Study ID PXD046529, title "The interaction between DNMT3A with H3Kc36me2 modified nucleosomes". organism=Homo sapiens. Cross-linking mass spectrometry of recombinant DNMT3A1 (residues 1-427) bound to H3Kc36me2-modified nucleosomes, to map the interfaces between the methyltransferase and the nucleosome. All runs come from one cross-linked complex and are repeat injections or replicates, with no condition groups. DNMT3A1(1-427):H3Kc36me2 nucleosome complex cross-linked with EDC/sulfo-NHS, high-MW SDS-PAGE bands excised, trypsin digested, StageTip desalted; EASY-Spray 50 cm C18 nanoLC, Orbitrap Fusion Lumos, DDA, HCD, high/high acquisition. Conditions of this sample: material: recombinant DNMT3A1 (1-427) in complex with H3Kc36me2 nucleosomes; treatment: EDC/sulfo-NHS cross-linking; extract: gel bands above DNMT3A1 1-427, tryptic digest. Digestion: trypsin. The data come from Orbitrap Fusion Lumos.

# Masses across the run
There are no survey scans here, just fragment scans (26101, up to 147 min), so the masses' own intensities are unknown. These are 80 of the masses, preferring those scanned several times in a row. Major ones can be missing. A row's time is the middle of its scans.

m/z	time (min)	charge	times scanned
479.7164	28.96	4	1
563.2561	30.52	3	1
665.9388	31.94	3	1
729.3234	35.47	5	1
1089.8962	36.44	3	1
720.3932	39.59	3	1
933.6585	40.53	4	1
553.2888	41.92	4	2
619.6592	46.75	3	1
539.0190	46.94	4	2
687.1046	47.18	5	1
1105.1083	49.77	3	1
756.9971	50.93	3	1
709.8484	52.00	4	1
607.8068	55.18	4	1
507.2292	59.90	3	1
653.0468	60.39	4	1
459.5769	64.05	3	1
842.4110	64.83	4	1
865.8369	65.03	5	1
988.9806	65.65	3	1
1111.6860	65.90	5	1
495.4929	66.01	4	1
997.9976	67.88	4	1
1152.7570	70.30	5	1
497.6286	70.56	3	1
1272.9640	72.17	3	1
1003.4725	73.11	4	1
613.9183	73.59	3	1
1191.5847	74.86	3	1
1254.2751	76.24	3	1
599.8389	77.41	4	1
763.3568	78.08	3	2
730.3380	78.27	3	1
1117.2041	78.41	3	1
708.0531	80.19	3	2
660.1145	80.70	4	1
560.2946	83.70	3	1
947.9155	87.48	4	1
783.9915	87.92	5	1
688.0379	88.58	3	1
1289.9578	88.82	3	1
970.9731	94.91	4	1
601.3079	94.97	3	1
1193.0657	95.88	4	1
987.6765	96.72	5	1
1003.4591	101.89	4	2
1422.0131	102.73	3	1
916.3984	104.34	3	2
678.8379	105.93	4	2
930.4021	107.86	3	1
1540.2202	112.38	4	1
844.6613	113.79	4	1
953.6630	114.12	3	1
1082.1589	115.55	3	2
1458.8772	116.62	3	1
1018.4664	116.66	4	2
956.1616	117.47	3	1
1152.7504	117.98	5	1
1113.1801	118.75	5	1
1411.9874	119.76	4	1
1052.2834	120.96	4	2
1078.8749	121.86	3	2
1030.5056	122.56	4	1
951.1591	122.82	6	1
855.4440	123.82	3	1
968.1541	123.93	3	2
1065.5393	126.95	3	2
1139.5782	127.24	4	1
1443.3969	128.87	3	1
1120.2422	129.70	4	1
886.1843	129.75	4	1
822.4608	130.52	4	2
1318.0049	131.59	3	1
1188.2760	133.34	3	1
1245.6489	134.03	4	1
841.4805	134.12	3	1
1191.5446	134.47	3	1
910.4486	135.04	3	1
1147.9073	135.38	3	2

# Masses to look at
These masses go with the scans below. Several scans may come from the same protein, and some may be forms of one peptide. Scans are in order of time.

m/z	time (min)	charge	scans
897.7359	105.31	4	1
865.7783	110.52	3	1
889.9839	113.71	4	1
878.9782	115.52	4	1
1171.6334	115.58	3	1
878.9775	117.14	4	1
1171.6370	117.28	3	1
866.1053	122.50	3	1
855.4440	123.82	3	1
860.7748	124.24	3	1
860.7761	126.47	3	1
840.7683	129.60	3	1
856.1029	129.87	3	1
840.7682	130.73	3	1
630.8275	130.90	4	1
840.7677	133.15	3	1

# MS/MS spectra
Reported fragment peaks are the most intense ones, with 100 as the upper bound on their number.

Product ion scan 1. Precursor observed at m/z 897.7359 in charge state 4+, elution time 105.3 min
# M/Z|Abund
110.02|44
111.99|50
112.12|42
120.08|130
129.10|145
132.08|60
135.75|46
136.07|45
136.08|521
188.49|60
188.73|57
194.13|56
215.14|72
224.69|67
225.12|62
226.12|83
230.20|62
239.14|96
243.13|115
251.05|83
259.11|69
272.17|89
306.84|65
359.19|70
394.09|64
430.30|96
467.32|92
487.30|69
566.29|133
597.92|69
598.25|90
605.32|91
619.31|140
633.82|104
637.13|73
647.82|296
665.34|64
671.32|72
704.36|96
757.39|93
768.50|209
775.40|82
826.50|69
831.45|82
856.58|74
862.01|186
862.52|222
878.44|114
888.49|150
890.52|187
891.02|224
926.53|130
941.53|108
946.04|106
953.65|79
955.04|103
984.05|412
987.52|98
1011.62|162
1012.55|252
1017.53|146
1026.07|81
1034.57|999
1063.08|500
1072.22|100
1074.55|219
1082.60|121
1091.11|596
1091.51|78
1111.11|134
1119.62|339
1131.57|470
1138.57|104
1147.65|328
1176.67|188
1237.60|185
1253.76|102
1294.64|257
Ranking:
1. ELAK[Carbamidomethyl]EFLENYLLTDEGLEAVNKDKPLGAVALK: 55%
2. ELAKE[Carbamidomethyl]FLENYLLTDEGLEAVNKDKPLGAVALK: 20%
3. something unlisted: 25%
These differ only in where the modification sits.
Assignments (first sequence):
1034.57	y20(2+)
1091.11	y21(2+)
136.08	Y immonium
1131.57	b9
984.05	y19(2+)
1147.65	y22(2+)
647.82	b10(2+)
1294.64	b10
862.52	y17(2+) isotope
768.50	y8
862.01	y17(2+)
1011.62	y10
888.49	b7
1017.53	b8
129.10	y1-H2O
566.29	b9(2+)
926.53	y18(2+)
120.08	F immonium
1082.60	y21-NH3(2+)
243.13	b2
1253.76	y12
987.52	y27(3+)
430.30	y4
704.36	b11(2+)
757.39	b6-H2O
775.40	b6
1026.07	y20-NH3(2+)
215.14	a2
225.12	b2-H2O

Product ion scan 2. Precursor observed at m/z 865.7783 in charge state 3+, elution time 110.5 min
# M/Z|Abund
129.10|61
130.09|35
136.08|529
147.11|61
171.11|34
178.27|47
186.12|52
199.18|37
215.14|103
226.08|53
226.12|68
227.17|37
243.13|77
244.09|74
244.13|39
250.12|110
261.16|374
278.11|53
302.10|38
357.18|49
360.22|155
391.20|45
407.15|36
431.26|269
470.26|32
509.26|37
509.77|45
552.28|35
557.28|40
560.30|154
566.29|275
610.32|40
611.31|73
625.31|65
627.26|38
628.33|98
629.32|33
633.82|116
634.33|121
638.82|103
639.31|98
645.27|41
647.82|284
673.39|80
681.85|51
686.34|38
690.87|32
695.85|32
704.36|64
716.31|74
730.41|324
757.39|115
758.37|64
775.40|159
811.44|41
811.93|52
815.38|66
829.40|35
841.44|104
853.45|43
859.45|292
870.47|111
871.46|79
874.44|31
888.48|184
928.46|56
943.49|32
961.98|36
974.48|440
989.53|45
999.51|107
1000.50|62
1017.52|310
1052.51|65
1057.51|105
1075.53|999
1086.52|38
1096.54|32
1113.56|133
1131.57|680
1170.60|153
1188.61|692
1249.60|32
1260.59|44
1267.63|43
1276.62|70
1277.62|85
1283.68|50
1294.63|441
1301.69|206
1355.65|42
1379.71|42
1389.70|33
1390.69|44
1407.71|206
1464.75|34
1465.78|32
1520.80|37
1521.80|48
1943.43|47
Ranking:
1. ELAK[Carbamidomethyl]EFLENYLLTDEGLEAVNK: 55%
2. ELAKE[Carbamidomethyl]FLENYLLTDEGLEAVNK: 20%
3. something unlisted: 25%
These differ only in where the modification sits.
Assignments (first sequence):
1075.53	y10
1188.61	y11
1131.57	b9
136.08	Y immonium
1294.63	b10
974.48	y9
261.16	y2
730.41	y7
1017.52	b8
859.45	y8
647.82	b10(2+)
566.29	b9(2+)
431.26	y4
1407.71	b11
1301.69	y12
888.48	b7
775.40	b6
360.22	y3
560.30	y5
1170.60	y11-H2O
1113.56	b9-H2O
757.39	b6-H2O
870.47	b7-H2O
250.12	internal NY-CO
999.51	b8-H2O
1057.51	y10-H2O
841.44	y8-H2O
215.14	a2
638.82	b10-H2O(2+)
628.33	b5
639.31	b10-NH3(2+)
1277.62	b10-H2O isotope
673.39	y6
871.46	b7-NH3
243.13	b2
244.09	internal EN
611.31	b5-NH3
1276.62	b10-H2O
704.36	b11(2+)
758.37	b6-NH3
1000.50	b8-NH3
147.11	y1
129.10	y1-H2O
278.11	internal NY
226.08	internal EN-H2O
1283.68	y12-H2O
357.18	internal LEN
1521.80	b12 isotope
989.53	a8
509.77	b8(2+) isotope
391.20	internal NYL
1390.69	b11-NH3
610.32	b5-H2O
557.28	b9-H2O(2+)
244.13	y2-NH3
302.10	internal DEG
509.26	b8(2+)
227.17	internal LL
1520.80	b12
199.18	internal LL-CO
407.15	internal ENY
961.98	b16(2+)
130.09	y1-NH3
1464.75	y13
171.11	internal GL
1389.70	b11-H2O
695.85	b11-NH3(2+)

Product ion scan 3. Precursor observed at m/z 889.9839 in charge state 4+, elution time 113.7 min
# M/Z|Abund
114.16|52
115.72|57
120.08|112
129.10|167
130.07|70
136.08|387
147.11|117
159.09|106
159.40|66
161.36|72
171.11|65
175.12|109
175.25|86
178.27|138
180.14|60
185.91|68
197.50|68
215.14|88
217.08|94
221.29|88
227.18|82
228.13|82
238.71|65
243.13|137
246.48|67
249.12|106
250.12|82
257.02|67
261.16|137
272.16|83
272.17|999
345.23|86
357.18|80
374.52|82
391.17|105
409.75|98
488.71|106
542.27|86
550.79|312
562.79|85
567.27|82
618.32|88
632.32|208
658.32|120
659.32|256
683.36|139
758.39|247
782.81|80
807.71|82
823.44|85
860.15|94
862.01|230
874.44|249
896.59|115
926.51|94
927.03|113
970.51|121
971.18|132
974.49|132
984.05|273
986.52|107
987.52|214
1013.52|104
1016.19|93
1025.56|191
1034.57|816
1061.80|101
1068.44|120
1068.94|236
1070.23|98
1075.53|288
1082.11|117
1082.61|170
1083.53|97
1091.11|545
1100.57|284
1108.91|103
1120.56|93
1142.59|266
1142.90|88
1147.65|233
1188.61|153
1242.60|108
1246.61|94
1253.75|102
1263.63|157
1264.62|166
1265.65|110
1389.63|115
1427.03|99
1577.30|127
Ranking: unknown

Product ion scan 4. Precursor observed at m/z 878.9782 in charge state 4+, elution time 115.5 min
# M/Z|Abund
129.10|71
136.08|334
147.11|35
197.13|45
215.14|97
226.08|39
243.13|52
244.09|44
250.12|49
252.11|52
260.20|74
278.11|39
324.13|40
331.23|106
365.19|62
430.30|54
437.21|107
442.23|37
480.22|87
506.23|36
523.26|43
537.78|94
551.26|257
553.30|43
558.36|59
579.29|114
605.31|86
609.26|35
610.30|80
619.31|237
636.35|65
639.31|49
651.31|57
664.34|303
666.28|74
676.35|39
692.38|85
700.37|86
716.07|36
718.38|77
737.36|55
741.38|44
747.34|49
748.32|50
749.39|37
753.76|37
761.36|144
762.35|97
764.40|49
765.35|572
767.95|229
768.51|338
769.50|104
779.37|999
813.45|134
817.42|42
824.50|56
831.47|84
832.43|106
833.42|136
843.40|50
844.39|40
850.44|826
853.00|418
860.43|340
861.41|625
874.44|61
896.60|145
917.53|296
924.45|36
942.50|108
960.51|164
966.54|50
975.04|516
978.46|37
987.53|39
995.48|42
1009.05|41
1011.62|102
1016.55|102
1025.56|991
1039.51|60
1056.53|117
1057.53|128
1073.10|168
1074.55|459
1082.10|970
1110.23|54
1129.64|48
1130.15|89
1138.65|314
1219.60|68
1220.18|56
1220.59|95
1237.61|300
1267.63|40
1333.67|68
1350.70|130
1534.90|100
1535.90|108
Ranking:
1. ELAKEFLENYLLTDEGLE[Dehydrated]AVNKDKPLGAVALK: 80%
2. something unlisted: 20%
Assignments:
1025.56	y20(2+)
1082.10	y21(2+)
975.04	y19(2+)
1074.55	b9
853.00	y17(2+)
768.51	y8
136.08	Y immonium
1138.65	y22(2+)
1237.61	b10
917.53	y18(2+)
619.31	b10(2+)
767.95	y15(2+)
1073.10	y21-H2O(2+)
960.51	b8
896.60	y9
813.45	b7-H2O
1350.70	b11
1057.53	b9-NH3
1056.53	b9-H2O
1535.90	y15 isotope
942.50	b8-H2O
331.23	y3
1011.62	y10
1016.55	y20-H2O(2+)
1534.90	y15
215.14	a2
1220.59	b10-NH3
537.78	b9(2+)
1130.15	y22-NH3(2+)
700.37	b6-H2O
831.47	b7
610.30	b10-H2O(2+)
718.38	b6
260.20	y2
129.10	y1-H2O
1219.60	b10-H2O
1333.67	b11-NH3
558.36	y6
824.50	y16(2+)
1220.18	y23(2+)
430.30	y4
243.13	b2
966.54	y19-NH3(2+)
250.12	internal NY-CO
1129.64	y22-H2O(2+)
244.09	internal EN
553.30	b5-H2O
226.08	internal EN-H2O
278.11	internal NY
924.45	b16-H2O(2+)
147.11	y1

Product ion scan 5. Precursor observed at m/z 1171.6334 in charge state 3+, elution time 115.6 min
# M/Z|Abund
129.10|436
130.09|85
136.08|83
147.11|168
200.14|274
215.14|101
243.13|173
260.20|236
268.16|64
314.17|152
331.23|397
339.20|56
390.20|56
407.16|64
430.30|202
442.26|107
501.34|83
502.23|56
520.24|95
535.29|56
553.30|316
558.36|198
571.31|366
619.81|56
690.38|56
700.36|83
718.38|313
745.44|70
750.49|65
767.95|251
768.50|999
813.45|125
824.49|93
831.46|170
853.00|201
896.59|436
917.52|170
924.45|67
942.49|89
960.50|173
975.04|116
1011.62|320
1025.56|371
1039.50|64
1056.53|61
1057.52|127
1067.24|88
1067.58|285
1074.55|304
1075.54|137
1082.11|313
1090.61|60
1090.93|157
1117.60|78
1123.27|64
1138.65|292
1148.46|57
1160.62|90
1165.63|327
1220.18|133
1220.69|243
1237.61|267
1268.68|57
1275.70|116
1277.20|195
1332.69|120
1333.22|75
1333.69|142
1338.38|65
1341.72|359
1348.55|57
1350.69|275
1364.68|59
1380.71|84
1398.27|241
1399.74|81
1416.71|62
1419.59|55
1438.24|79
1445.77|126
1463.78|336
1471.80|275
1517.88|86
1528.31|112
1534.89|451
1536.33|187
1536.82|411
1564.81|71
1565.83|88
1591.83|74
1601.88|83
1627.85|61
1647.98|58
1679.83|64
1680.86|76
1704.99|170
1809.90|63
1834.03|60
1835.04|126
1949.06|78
Ranking:
1. ELAKEFLENYLLTDEGLE[Dehydrated]AVNKDKPLGAVALK: 80%
2. something unlisted: 20%
Assignments:
768.50	y8
1534.89	y15
129.10	y1-H2O
896.59	y9
1536.82	a13
331.23	y3
1025.56	y20(2+)
571.31	b5
1341.72	y25(2+)
1463.78	b12
1165.63	p-H2O(3+)
1011.62	y10
553.30	b5-H2O
718.38	b6
1082.11	y21(2+)
1074.55	b9
1138.65	y22(2+)
1067.58	y29(3+) isotope
1471.80	y27(2+)
1350.69	b11
200.14	internal AK
1237.61	b10
767.95	y15(2+)
1398.27	y26(2+)
260.20	y2
430.30	y4
853.00	y17(2+)
558.36	y6
1277.20	y24(2+)
1536.33	y28(2+)
960.50	b8
243.13	b2
917.52	y18(2+)
831.46	b7
1704.99	y17
147.11	y1
1090.93	y30(3+)
314.17	b3
1333.69	b11-H2O isotope
1220.18	y23(2+)
1057.52	b9-NH3
1445.77	b12-H2O
1835.04	y18 isotope
813.45	b7-H2O
1332.69	b11-H2O
975.04	y19(2+)
442.26	b4
215.14	a2
520.24	internal LENY
824.49	y16(2+)
942.49	b8-H2O
1565.83	b13 isotope
1067.24	y29(3+)
1517.88	y15-NH3
130.09	y1-NH3
136.08	Y immonium
700.36	b6-H2O
501.34	y5
1949.06	y19
1591.83	b29(2+)
1564.81	b13
924.45	b16-H2O(2+)
407.16	internal ENY
268.16	internal PLG
1056.53	b9-H2O
1834.03	y18
1364.68	b24-NH3(2+)
1647.98	y16
1268.68	y24-NH3(2+)
690.38	a6
390.20	internal EFL
339.20	internal PLGA

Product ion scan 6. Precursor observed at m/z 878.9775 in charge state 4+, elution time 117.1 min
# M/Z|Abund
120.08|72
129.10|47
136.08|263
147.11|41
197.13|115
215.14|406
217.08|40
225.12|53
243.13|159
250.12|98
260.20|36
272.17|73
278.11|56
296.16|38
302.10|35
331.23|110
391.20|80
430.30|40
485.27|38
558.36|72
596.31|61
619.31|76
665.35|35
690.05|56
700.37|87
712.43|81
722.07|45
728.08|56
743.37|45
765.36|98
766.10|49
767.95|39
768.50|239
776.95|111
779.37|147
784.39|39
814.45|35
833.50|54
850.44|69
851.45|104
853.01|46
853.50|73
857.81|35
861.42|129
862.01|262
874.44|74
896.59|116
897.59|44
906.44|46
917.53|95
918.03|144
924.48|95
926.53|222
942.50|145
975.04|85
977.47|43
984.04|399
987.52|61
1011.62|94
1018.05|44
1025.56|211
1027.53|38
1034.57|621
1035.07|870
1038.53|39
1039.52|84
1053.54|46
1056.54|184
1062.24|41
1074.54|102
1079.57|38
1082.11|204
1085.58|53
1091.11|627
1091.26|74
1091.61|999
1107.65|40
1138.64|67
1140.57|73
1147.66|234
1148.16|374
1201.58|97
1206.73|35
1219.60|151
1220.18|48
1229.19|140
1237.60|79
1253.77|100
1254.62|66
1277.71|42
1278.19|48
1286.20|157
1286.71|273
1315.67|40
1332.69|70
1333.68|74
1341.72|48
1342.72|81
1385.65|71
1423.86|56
Ranking:
1. ELAKEFLE[Dehydrated]NYLLTDEGLEAVNKDKPLGAVALK: 65%
2. ELAKE[Dehydrated]FLENYLLTDEGLEAVNKDKPLGAVALK: 20%
3. something unlisted: 15%
These differ only in where the modification sits.
Assignments (first sequence):
1091.61	y21(2+) isotope
1035.07	y20(2+) isotope
1091.11	y21(2+)
1034.57	y20(2+)
215.14	a2
984.04	y19(2+)
1148.16	y22(2+) isotope
1286.71	y24(2+) isotope
136.08	Y immonium
862.01	y17(2+)
768.50	y8
1147.66	y22(2+)
926.53	y18(2+)
1025.56	y20-H2O(2+)
1082.11	y21-H2O(2+)
1056.54	b9
243.13	b2
1286.20	y24(2+)
1219.60	b10
942.50	b8
918.03	y18-NH3(2+)
1229.19	y23(2+)
896.59	y9
776.95	y15(2+)
331.23	y3
1253.77	y12
250.12	internal NY-CO
1201.58	b10-H2O
917.53	y18-H2O(2+)
924.48	b8-H2O
1011.62	y10
700.37	b6-H2O
975.04	y19-H2O(2+)
1039.52	b9-NH3
712.43	y14(2+)
391.20	internal NYL
1333.68	b11 isotope
853.50	y17-NH3(2+)
558.36	y6
120.08	F immonium
1332.69	b11
1138.64	y22-H2O(2+)
690.05	y20(3+)
278.11	internal NY
1423.86	y14
833.50	y16(2+)
225.12	b2-H2O
1220.18	y23-H2O(2+)
1341.72	y25(2+)
129.10	y1-H2O
853.01	y17-H2O(2+)
1277.71	y24-NH3(2+)
147.11	y1
430.30	y4
1315.67	b11-NH3
217.08	internal TD
1038.53	b9-H2O
767.95	y15-H2O(2+)
296.16	b3-H2O
260.20	y2
857.81	y24(3+)
302.10	internal DEG

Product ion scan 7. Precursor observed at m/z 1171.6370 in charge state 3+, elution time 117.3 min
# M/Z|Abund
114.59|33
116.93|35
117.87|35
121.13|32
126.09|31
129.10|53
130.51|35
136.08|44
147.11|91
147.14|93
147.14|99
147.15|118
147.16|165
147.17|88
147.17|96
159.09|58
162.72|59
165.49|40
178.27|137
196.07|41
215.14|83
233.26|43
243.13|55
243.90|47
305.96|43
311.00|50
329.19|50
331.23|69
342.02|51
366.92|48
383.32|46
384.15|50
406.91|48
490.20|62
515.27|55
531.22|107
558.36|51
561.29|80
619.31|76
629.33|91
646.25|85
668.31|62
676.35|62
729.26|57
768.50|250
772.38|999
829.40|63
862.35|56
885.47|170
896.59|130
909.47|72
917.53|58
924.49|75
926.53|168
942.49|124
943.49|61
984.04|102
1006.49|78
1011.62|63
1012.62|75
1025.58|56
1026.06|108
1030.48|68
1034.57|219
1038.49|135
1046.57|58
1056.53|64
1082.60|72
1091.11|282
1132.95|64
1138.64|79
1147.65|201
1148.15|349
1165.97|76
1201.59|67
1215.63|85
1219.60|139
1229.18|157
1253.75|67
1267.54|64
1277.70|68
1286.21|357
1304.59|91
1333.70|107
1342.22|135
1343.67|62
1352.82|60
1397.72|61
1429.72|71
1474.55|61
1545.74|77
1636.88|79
Ranking:
1. ELAKE[Dehydrated]FLENYLLTDEGLEAVNKDKPLGAVALK: 40%
2. ELAKEFLE[Dehydrated]NYLLTDEGLEAVNKDKPLGAVALK: 40%
3. something unlisted: 20%
These differ only in where the modification sits.
Assignments (first sequence):
1286.21	y24(2+)
1148.15	y22(2+) isotope
1091.11	y21(2+)
768.50	y8
1034.57	y20(2+)
1147.65	y22(2+)
926.53	y18(2+)
1229.18	y23(2+)
1219.60	b10
1342.22	y25-NH3(2+)
896.59	y9
942.49	b8
1026.06	y20-NH3(2+)
984.04	y19(2+)
147.11	y1
215.14	a2
1138.64	y22-H2O(2+)
1165.97	p-NH3(3+)
924.49	b8-H2O
1082.60	y21-NH3(2+)
331.23	y3
1277.70	y24-NH3(2+)
1201.59	b10-H2O
1253.75	y12
1056.53	b9
1011.62	y10
1352.82	y13
917.53	y18-H2O(2+)
1025.58	y20-H2O(2+)
243.13	b2
129.10	y1-H2O
558.36	y6
136.08	Y immonium

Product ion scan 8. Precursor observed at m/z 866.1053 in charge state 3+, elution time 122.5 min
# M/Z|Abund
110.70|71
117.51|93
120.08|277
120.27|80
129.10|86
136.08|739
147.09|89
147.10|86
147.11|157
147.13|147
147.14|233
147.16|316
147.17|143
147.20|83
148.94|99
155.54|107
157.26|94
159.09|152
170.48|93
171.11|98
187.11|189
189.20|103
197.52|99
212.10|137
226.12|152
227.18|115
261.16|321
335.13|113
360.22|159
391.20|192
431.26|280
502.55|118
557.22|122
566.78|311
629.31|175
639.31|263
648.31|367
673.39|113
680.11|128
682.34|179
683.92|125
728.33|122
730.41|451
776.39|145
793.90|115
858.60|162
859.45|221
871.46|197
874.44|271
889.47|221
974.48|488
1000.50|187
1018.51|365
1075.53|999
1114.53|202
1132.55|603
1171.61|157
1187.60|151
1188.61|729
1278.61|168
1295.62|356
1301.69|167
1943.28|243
Ranking:
1. ELAK[Carboxymethyl]EFLENYLLTDEGLEAVNK: 70%
2. something unlisted: 30%
Assignments:
1075.53	y10
136.08	Y immonium
1188.61	y11
1132.55	b9
974.48	y9
730.41	y7
648.31	b10(2+)
1018.51	b8
1295.62	b10
261.16	y2
566.78	b9(2+)
431.26	y4
120.08	F immonium
639.31	b10-H2O(2+)
859.45	y8
889.47	b7
1114.53	b9-H2O
871.46	b7-H2O
391.20	internal NYL
1000.50	b8-H2O
629.31	b5
1301.69	y12
360.22	y3
147.11	y1
776.39	b6
227.18	internal LL
673.39	y6
171.11	internal GL
129.10	y1-H2O

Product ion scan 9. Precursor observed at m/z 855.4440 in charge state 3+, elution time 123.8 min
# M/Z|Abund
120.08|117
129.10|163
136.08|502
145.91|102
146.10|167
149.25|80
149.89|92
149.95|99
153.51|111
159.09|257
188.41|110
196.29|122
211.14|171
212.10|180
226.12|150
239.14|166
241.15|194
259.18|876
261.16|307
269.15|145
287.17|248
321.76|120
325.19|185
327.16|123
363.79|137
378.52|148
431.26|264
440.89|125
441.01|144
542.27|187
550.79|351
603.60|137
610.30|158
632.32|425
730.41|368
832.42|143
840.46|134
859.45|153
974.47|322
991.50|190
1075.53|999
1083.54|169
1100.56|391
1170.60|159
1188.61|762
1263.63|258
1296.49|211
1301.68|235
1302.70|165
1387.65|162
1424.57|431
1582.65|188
Ranking: unassigned

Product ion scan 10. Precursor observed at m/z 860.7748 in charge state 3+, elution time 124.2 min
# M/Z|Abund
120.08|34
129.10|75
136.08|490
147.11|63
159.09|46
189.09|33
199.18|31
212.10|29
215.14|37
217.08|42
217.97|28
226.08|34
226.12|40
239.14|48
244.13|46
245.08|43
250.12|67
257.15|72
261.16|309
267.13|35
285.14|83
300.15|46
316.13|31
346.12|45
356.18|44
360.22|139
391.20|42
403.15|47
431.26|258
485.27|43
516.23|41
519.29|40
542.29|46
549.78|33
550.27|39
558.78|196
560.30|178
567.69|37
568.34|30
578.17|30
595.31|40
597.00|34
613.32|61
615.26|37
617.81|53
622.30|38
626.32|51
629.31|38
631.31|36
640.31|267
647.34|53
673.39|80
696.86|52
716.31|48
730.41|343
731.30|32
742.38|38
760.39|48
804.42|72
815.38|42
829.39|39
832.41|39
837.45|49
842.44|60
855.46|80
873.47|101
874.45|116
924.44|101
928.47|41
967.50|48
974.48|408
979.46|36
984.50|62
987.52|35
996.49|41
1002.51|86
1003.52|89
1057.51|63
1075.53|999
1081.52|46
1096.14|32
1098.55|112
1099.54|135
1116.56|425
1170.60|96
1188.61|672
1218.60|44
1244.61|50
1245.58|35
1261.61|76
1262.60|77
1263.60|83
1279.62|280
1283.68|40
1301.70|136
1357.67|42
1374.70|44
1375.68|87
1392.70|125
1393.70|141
Ranking:
1. [Acetyl]-ELAKEFLENYLLTDEGLEAVNK: 25%
2. something unlisted: 75%
Assignments:
1075.53	y10
1188.61	y11
136.08	Y immonium
1116.56	b9
974.48	y9
730.41	y7
261.16	y2
1279.62	b10
640.31	b10(2+)
431.26	y4
558.78	b9(2+)
560.30	y5
1393.70	b11 isotope
360.22	y3
1301.70	y12
1099.54	b9-NH3
1392.70	b11
1098.55	b9-H2O
873.47	b7
1170.60	y11-H2O
1003.52	b8 isotope
1375.68	b11-NH3
1002.51	b8
1263.60	b10-NH3 isotope
285.14	b2
673.39	y6
855.46	b7-H2O
1262.60	b10-NH3
1261.61	b10-H2O
129.10	y1-H2O
257.15	a2
147.11	y1
1057.51	y10-H2O
984.50	y17(2+)
613.32	b5
696.86	b11(2+)
760.39	b6
403.15	internal TDEG
244.13	y2-NH3
300.15	internal EGL
542.29	y5-H2O
346.12	internal TDE
1374.70	b11-H2O
356.18	b3
245.08	internal DE
217.08	internal TD
391.20	internal NYL
595.31	b5-H2O
1283.68	y12-H2O
550.27	b9-NH3(2+)
742.38	b6-H2O
215.14	internal LT
631.31	b10-H2O(2+)
267.13	b2-H2O
120.08	F immonium
189.09	internal TD-CO
549.78	b9-H2O(2+)

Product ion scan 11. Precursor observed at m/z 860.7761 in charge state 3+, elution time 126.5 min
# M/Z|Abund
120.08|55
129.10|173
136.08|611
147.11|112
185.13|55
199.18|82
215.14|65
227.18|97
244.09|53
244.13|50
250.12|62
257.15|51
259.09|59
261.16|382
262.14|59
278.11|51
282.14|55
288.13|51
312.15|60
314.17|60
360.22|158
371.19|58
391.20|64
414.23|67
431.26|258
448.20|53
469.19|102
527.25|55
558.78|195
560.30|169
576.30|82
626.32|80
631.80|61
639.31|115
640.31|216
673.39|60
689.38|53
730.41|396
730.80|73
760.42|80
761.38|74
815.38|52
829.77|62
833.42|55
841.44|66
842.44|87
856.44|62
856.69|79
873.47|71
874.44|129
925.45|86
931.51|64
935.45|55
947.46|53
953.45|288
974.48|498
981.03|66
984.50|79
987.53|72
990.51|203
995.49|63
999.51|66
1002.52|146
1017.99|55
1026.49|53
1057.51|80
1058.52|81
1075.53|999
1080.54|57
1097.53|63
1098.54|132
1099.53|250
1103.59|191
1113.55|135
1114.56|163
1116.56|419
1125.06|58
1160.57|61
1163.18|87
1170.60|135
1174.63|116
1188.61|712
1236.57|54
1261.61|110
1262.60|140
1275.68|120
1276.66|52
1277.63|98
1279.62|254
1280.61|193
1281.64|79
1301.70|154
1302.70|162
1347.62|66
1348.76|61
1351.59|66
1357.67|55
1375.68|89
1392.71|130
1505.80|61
Ranking: unknown

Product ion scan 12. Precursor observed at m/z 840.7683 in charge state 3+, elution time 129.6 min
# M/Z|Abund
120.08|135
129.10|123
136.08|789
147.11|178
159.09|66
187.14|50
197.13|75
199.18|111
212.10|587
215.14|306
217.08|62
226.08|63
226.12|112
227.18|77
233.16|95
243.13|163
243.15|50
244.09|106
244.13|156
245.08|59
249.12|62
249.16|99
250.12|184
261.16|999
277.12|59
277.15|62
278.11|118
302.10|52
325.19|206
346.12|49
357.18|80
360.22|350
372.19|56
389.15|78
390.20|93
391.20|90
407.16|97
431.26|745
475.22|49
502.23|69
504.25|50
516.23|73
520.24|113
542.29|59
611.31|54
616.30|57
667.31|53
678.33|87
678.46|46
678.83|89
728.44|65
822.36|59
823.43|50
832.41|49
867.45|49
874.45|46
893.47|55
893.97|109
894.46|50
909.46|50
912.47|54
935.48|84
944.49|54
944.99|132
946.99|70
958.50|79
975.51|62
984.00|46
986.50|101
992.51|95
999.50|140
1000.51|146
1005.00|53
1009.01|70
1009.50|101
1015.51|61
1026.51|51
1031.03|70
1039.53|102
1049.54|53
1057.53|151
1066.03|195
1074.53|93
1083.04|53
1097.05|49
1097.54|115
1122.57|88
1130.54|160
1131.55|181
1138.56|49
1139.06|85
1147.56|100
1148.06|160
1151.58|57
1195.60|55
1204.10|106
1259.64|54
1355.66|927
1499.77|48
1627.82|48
Ranking:
1. ELAKEFLENYLLTDEGLE[Dehydrated]AVNK: 25%
2. ELAKEFLENYLLTDE[Dehydrated]GLEAVNK: 10%
3. something unlisted: 65%
These differ only in where the modification sits.
Assignments (first sequence):
261.16	y2
136.08	Y immonium
431.26	y4
360.22	y3
215.14	a2
147.11	y1
243.13	b2
244.13	y2-NH3
1057.53	y10
120.08	F immonium
129.10	y1-H2O
520.24	internal LENY
407.16	internal ENY
1074.53	b9
390.20	internal EFL
391.20	internal NYL
357.18	internal LEN
389.15	internal ENY-H2O
1031.03	y18-H2O(2+)
277.15	b5-H2O(2+)
975.51	y17(2+)
542.29	y5
372.19	internal EFL-H2O
302.10	internal DEG
243.15	y2-H2O
504.25	internal FLEN
823.43	y8-H2O
346.12	internal TDE

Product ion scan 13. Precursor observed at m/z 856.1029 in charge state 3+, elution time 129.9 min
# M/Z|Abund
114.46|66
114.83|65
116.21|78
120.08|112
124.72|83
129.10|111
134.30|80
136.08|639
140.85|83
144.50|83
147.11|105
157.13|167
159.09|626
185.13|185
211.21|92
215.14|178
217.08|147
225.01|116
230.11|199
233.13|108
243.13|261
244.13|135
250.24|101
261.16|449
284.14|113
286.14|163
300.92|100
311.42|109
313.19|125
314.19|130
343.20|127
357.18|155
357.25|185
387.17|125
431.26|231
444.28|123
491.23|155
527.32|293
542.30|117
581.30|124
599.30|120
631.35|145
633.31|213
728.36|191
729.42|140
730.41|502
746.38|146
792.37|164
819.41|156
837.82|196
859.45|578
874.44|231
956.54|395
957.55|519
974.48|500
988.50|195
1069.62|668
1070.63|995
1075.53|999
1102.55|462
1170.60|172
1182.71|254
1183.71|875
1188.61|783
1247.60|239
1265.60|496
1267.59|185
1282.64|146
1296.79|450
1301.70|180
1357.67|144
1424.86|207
Ranking:
1. ELAK[Formyl]EFLENYLLTDEGLEAVNK: 40%
2. [Formyl]-ELAKEFLENYLLTDEGLEAVNK: 5%
3. something unlisted: 55%
These differ only in where the modification sits.
Assignments (first sequence):
1075.53	y10
1188.61	y11
136.08	Y immonium
859.45	b7
730.41	y7
974.48	y9
1265.60	b10
1102.55	b9
261.16	y2
243.13	b2
1247.60	b10-H2O
431.26	y4
633.31	b10(2+)
988.50	b8
728.36	b6-H2O
185.13	internal LA
1301.70	y12
215.14	a2
1170.60	y11-H2O
157.13	internal LA-CO
286.14	internal K[Formyl]E
357.18	internal AK[Formyl]E
217.08	internal TD
746.38	b6
244.13	y2-NH3
343.20	y3-NH3
581.30	b5-H2O
599.30	b5
542.30	y5-H2O
120.08	F immonium
129.10	y1-H2O
147.11	y1

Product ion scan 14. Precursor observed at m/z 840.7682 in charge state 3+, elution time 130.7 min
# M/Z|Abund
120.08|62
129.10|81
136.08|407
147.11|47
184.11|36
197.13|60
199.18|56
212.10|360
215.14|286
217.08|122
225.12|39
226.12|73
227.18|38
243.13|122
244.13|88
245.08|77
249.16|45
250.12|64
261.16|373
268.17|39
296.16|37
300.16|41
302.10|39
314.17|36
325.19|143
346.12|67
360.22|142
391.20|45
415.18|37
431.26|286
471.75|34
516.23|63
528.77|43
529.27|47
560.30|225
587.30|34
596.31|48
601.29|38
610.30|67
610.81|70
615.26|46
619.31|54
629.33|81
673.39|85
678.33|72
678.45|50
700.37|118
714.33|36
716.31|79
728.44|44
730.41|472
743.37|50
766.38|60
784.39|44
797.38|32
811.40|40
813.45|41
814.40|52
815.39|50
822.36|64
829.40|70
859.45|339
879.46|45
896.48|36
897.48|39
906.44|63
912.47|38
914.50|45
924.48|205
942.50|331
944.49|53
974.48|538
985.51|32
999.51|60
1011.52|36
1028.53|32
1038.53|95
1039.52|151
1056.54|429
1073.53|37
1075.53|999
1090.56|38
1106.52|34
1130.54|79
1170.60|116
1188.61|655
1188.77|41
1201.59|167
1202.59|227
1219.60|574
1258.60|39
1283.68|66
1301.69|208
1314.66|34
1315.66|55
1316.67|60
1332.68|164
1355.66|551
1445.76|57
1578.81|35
Ranking: none found

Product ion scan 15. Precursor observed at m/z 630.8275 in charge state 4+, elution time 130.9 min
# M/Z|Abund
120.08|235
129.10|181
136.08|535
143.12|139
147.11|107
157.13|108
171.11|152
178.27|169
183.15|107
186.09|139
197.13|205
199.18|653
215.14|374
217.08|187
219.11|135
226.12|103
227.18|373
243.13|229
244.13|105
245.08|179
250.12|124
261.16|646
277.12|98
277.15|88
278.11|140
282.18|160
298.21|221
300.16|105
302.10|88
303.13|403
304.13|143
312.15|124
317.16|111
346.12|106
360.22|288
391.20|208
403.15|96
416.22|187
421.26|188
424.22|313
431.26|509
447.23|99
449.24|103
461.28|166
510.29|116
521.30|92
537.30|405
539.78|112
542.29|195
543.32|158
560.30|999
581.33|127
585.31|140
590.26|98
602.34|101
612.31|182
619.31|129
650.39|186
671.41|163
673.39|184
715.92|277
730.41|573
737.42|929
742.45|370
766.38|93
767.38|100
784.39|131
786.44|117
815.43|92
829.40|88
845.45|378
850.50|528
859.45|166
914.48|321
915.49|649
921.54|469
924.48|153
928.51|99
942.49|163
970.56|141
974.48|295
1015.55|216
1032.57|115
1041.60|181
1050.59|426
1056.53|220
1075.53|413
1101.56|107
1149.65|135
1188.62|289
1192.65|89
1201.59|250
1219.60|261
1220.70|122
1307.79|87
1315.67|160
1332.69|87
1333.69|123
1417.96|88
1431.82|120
Ranking:
1. ELAKE[Dehydrated]FLENYLLTDEGLEAVNK: 50%
2. ELAKEFLE[Dehydrated]NYLLTDEGLEAVNK: 30%
3. something unlisted: 20%
These differ only in where the modification sits.
Assignments (first sequence):
560.30	y5
261.16	y2
730.41	y7
136.08	Y immonium
431.26	y4
1075.53	y10
215.14	a2
974.48	y9
1188.62	y11
360.22	y3
1219.60	b10
1201.59	b10-H2O
120.08	F immonium
243.13	b2
1056.53	b9
391.20	internal NYL
542.29	y5-H2O
673.39	y6
129.10	y1-H2O
859.45	y8
942.49	b8
1315.67	b11-NH3
924.48	b8-H2O
1333.69	b11 isotope
147.11	y1
346.12	internal TDE
244.13	y2-NH3
300.16	internal EGL
403.15	internal TDEG
277.15	b5(2+)
302.10	internal DEG
1332.69	b11

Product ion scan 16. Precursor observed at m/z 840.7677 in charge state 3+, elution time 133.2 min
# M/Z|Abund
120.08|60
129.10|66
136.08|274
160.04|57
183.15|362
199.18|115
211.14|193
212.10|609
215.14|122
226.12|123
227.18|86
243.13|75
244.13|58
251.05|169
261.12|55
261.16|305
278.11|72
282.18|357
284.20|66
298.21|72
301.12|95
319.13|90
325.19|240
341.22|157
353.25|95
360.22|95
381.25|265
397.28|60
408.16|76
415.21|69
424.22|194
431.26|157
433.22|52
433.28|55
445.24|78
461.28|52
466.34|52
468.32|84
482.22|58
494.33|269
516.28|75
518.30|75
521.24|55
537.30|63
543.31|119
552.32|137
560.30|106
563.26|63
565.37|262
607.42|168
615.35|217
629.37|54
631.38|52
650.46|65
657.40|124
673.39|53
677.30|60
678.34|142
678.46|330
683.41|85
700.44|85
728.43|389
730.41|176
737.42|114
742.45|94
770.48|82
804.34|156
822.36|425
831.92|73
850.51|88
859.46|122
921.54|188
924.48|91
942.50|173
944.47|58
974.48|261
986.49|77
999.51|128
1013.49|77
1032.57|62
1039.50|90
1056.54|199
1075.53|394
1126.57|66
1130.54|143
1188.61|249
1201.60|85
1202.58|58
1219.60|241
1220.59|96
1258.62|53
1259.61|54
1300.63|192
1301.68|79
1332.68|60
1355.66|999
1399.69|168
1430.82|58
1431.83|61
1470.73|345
Ranking:
1. ELAKEFLE[Dehydrated]NYLLTDEGLEAVNK: 40%
2. ELAKE[Dehydrated]FLENYLLTDEGLEAVNK: 40%
3. E[Dehydrated]LAKEFLENYLLTDEGLEAVNK: 5%
4. something unlisted: 15%
These differ only in where the modification sits.
Assignments (first sequence):
1075.53	y10
261.16	y2
136.08	Y immonium
974.48	y9
1188.61	y11
1219.60	b10
1056.54	b9
730.41	y7
942.50	b8
431.26	y4
859.46	y8
215.14	a2
560.30	y5
360.22	y3
924.48	b8-H2O
1039.50	b9-NH3
1201.60	b10-H2O
518.30	internal KEFL
243.13	b2
129.10	y1-H2O
120.08	F immonium
1332.68	b11
244.13	y2-NH3
1202.58	b10-NH3
673.39	y6

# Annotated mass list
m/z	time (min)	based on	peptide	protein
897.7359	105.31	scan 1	ELAK[Carbamidomethyl]EFLENYLLTDEGLEAVNKDKPLGAVALK (uncertain)	malE, if the peptide is right
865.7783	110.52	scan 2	ELAK[Carbamidomethyl]EFLENYLLTDEGLEAVNK (uncertain)	malE, if the peptide is right
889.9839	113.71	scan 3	unknown	-
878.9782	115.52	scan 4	ELAKEFLENYLLTDEGLE[Dehydrated]AVNKDKPLGAVALK (uncertain)	malE, if the peptide is right
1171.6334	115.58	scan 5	ELAKEFLENYLLTDEGLE[Dehydrated]AVNKDKPLGAVALK (uncertain)	malE, if the peptide is right
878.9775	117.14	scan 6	ELAKEFLE[Dehydrated]NYLLTDEGLEAVNKDKPLGAVALK (site uncertain)	malE
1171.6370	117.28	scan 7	ELAKE[Dehydrated]FLENYLLTDEGLEAVNKDKPLGAVALK (only a guess)	malE, if the peptide is right
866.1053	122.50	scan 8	ELAK[Carboxymethyl]EFLENYLLTDEGLEAVNK (uncertain)	malE, if the peptide is right
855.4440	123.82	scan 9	unknown	-
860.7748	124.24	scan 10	[Acetyl]-ELAKEFLENYLLTDEGLEAVNK (only a guess)	malE, if the peptide is right
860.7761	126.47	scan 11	unknown	-
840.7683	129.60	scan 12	ELAKEFLENYLLTDEGLE[Dehydrated]AVNK (only a guess)	malE, if the peptide is right
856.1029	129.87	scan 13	ELAK[Formyl]EFLENYLLTDEGLEAVNK (only a guess)	malE, if the peptide is right
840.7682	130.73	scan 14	unknown	-
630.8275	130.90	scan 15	ELAKE[Dehydrated]FLENYLLTDEGLEAVNK (site uncertain)	malE
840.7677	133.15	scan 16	ELAKEFLE[Dehydrated]NYLLTDEGLEAVNK (site uncertain)	malE

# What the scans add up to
- Scans 6, 15 and 16: 2 peptides of Maltose/maltodextrin-binding periplasmic protein (malE, P0AEX9, Escherichia coli). These scans cover residues 300-331 of its 396 residues. Scans 1, 2, 4, 5, 7, 8, 10, 12 and 13 may belong here too.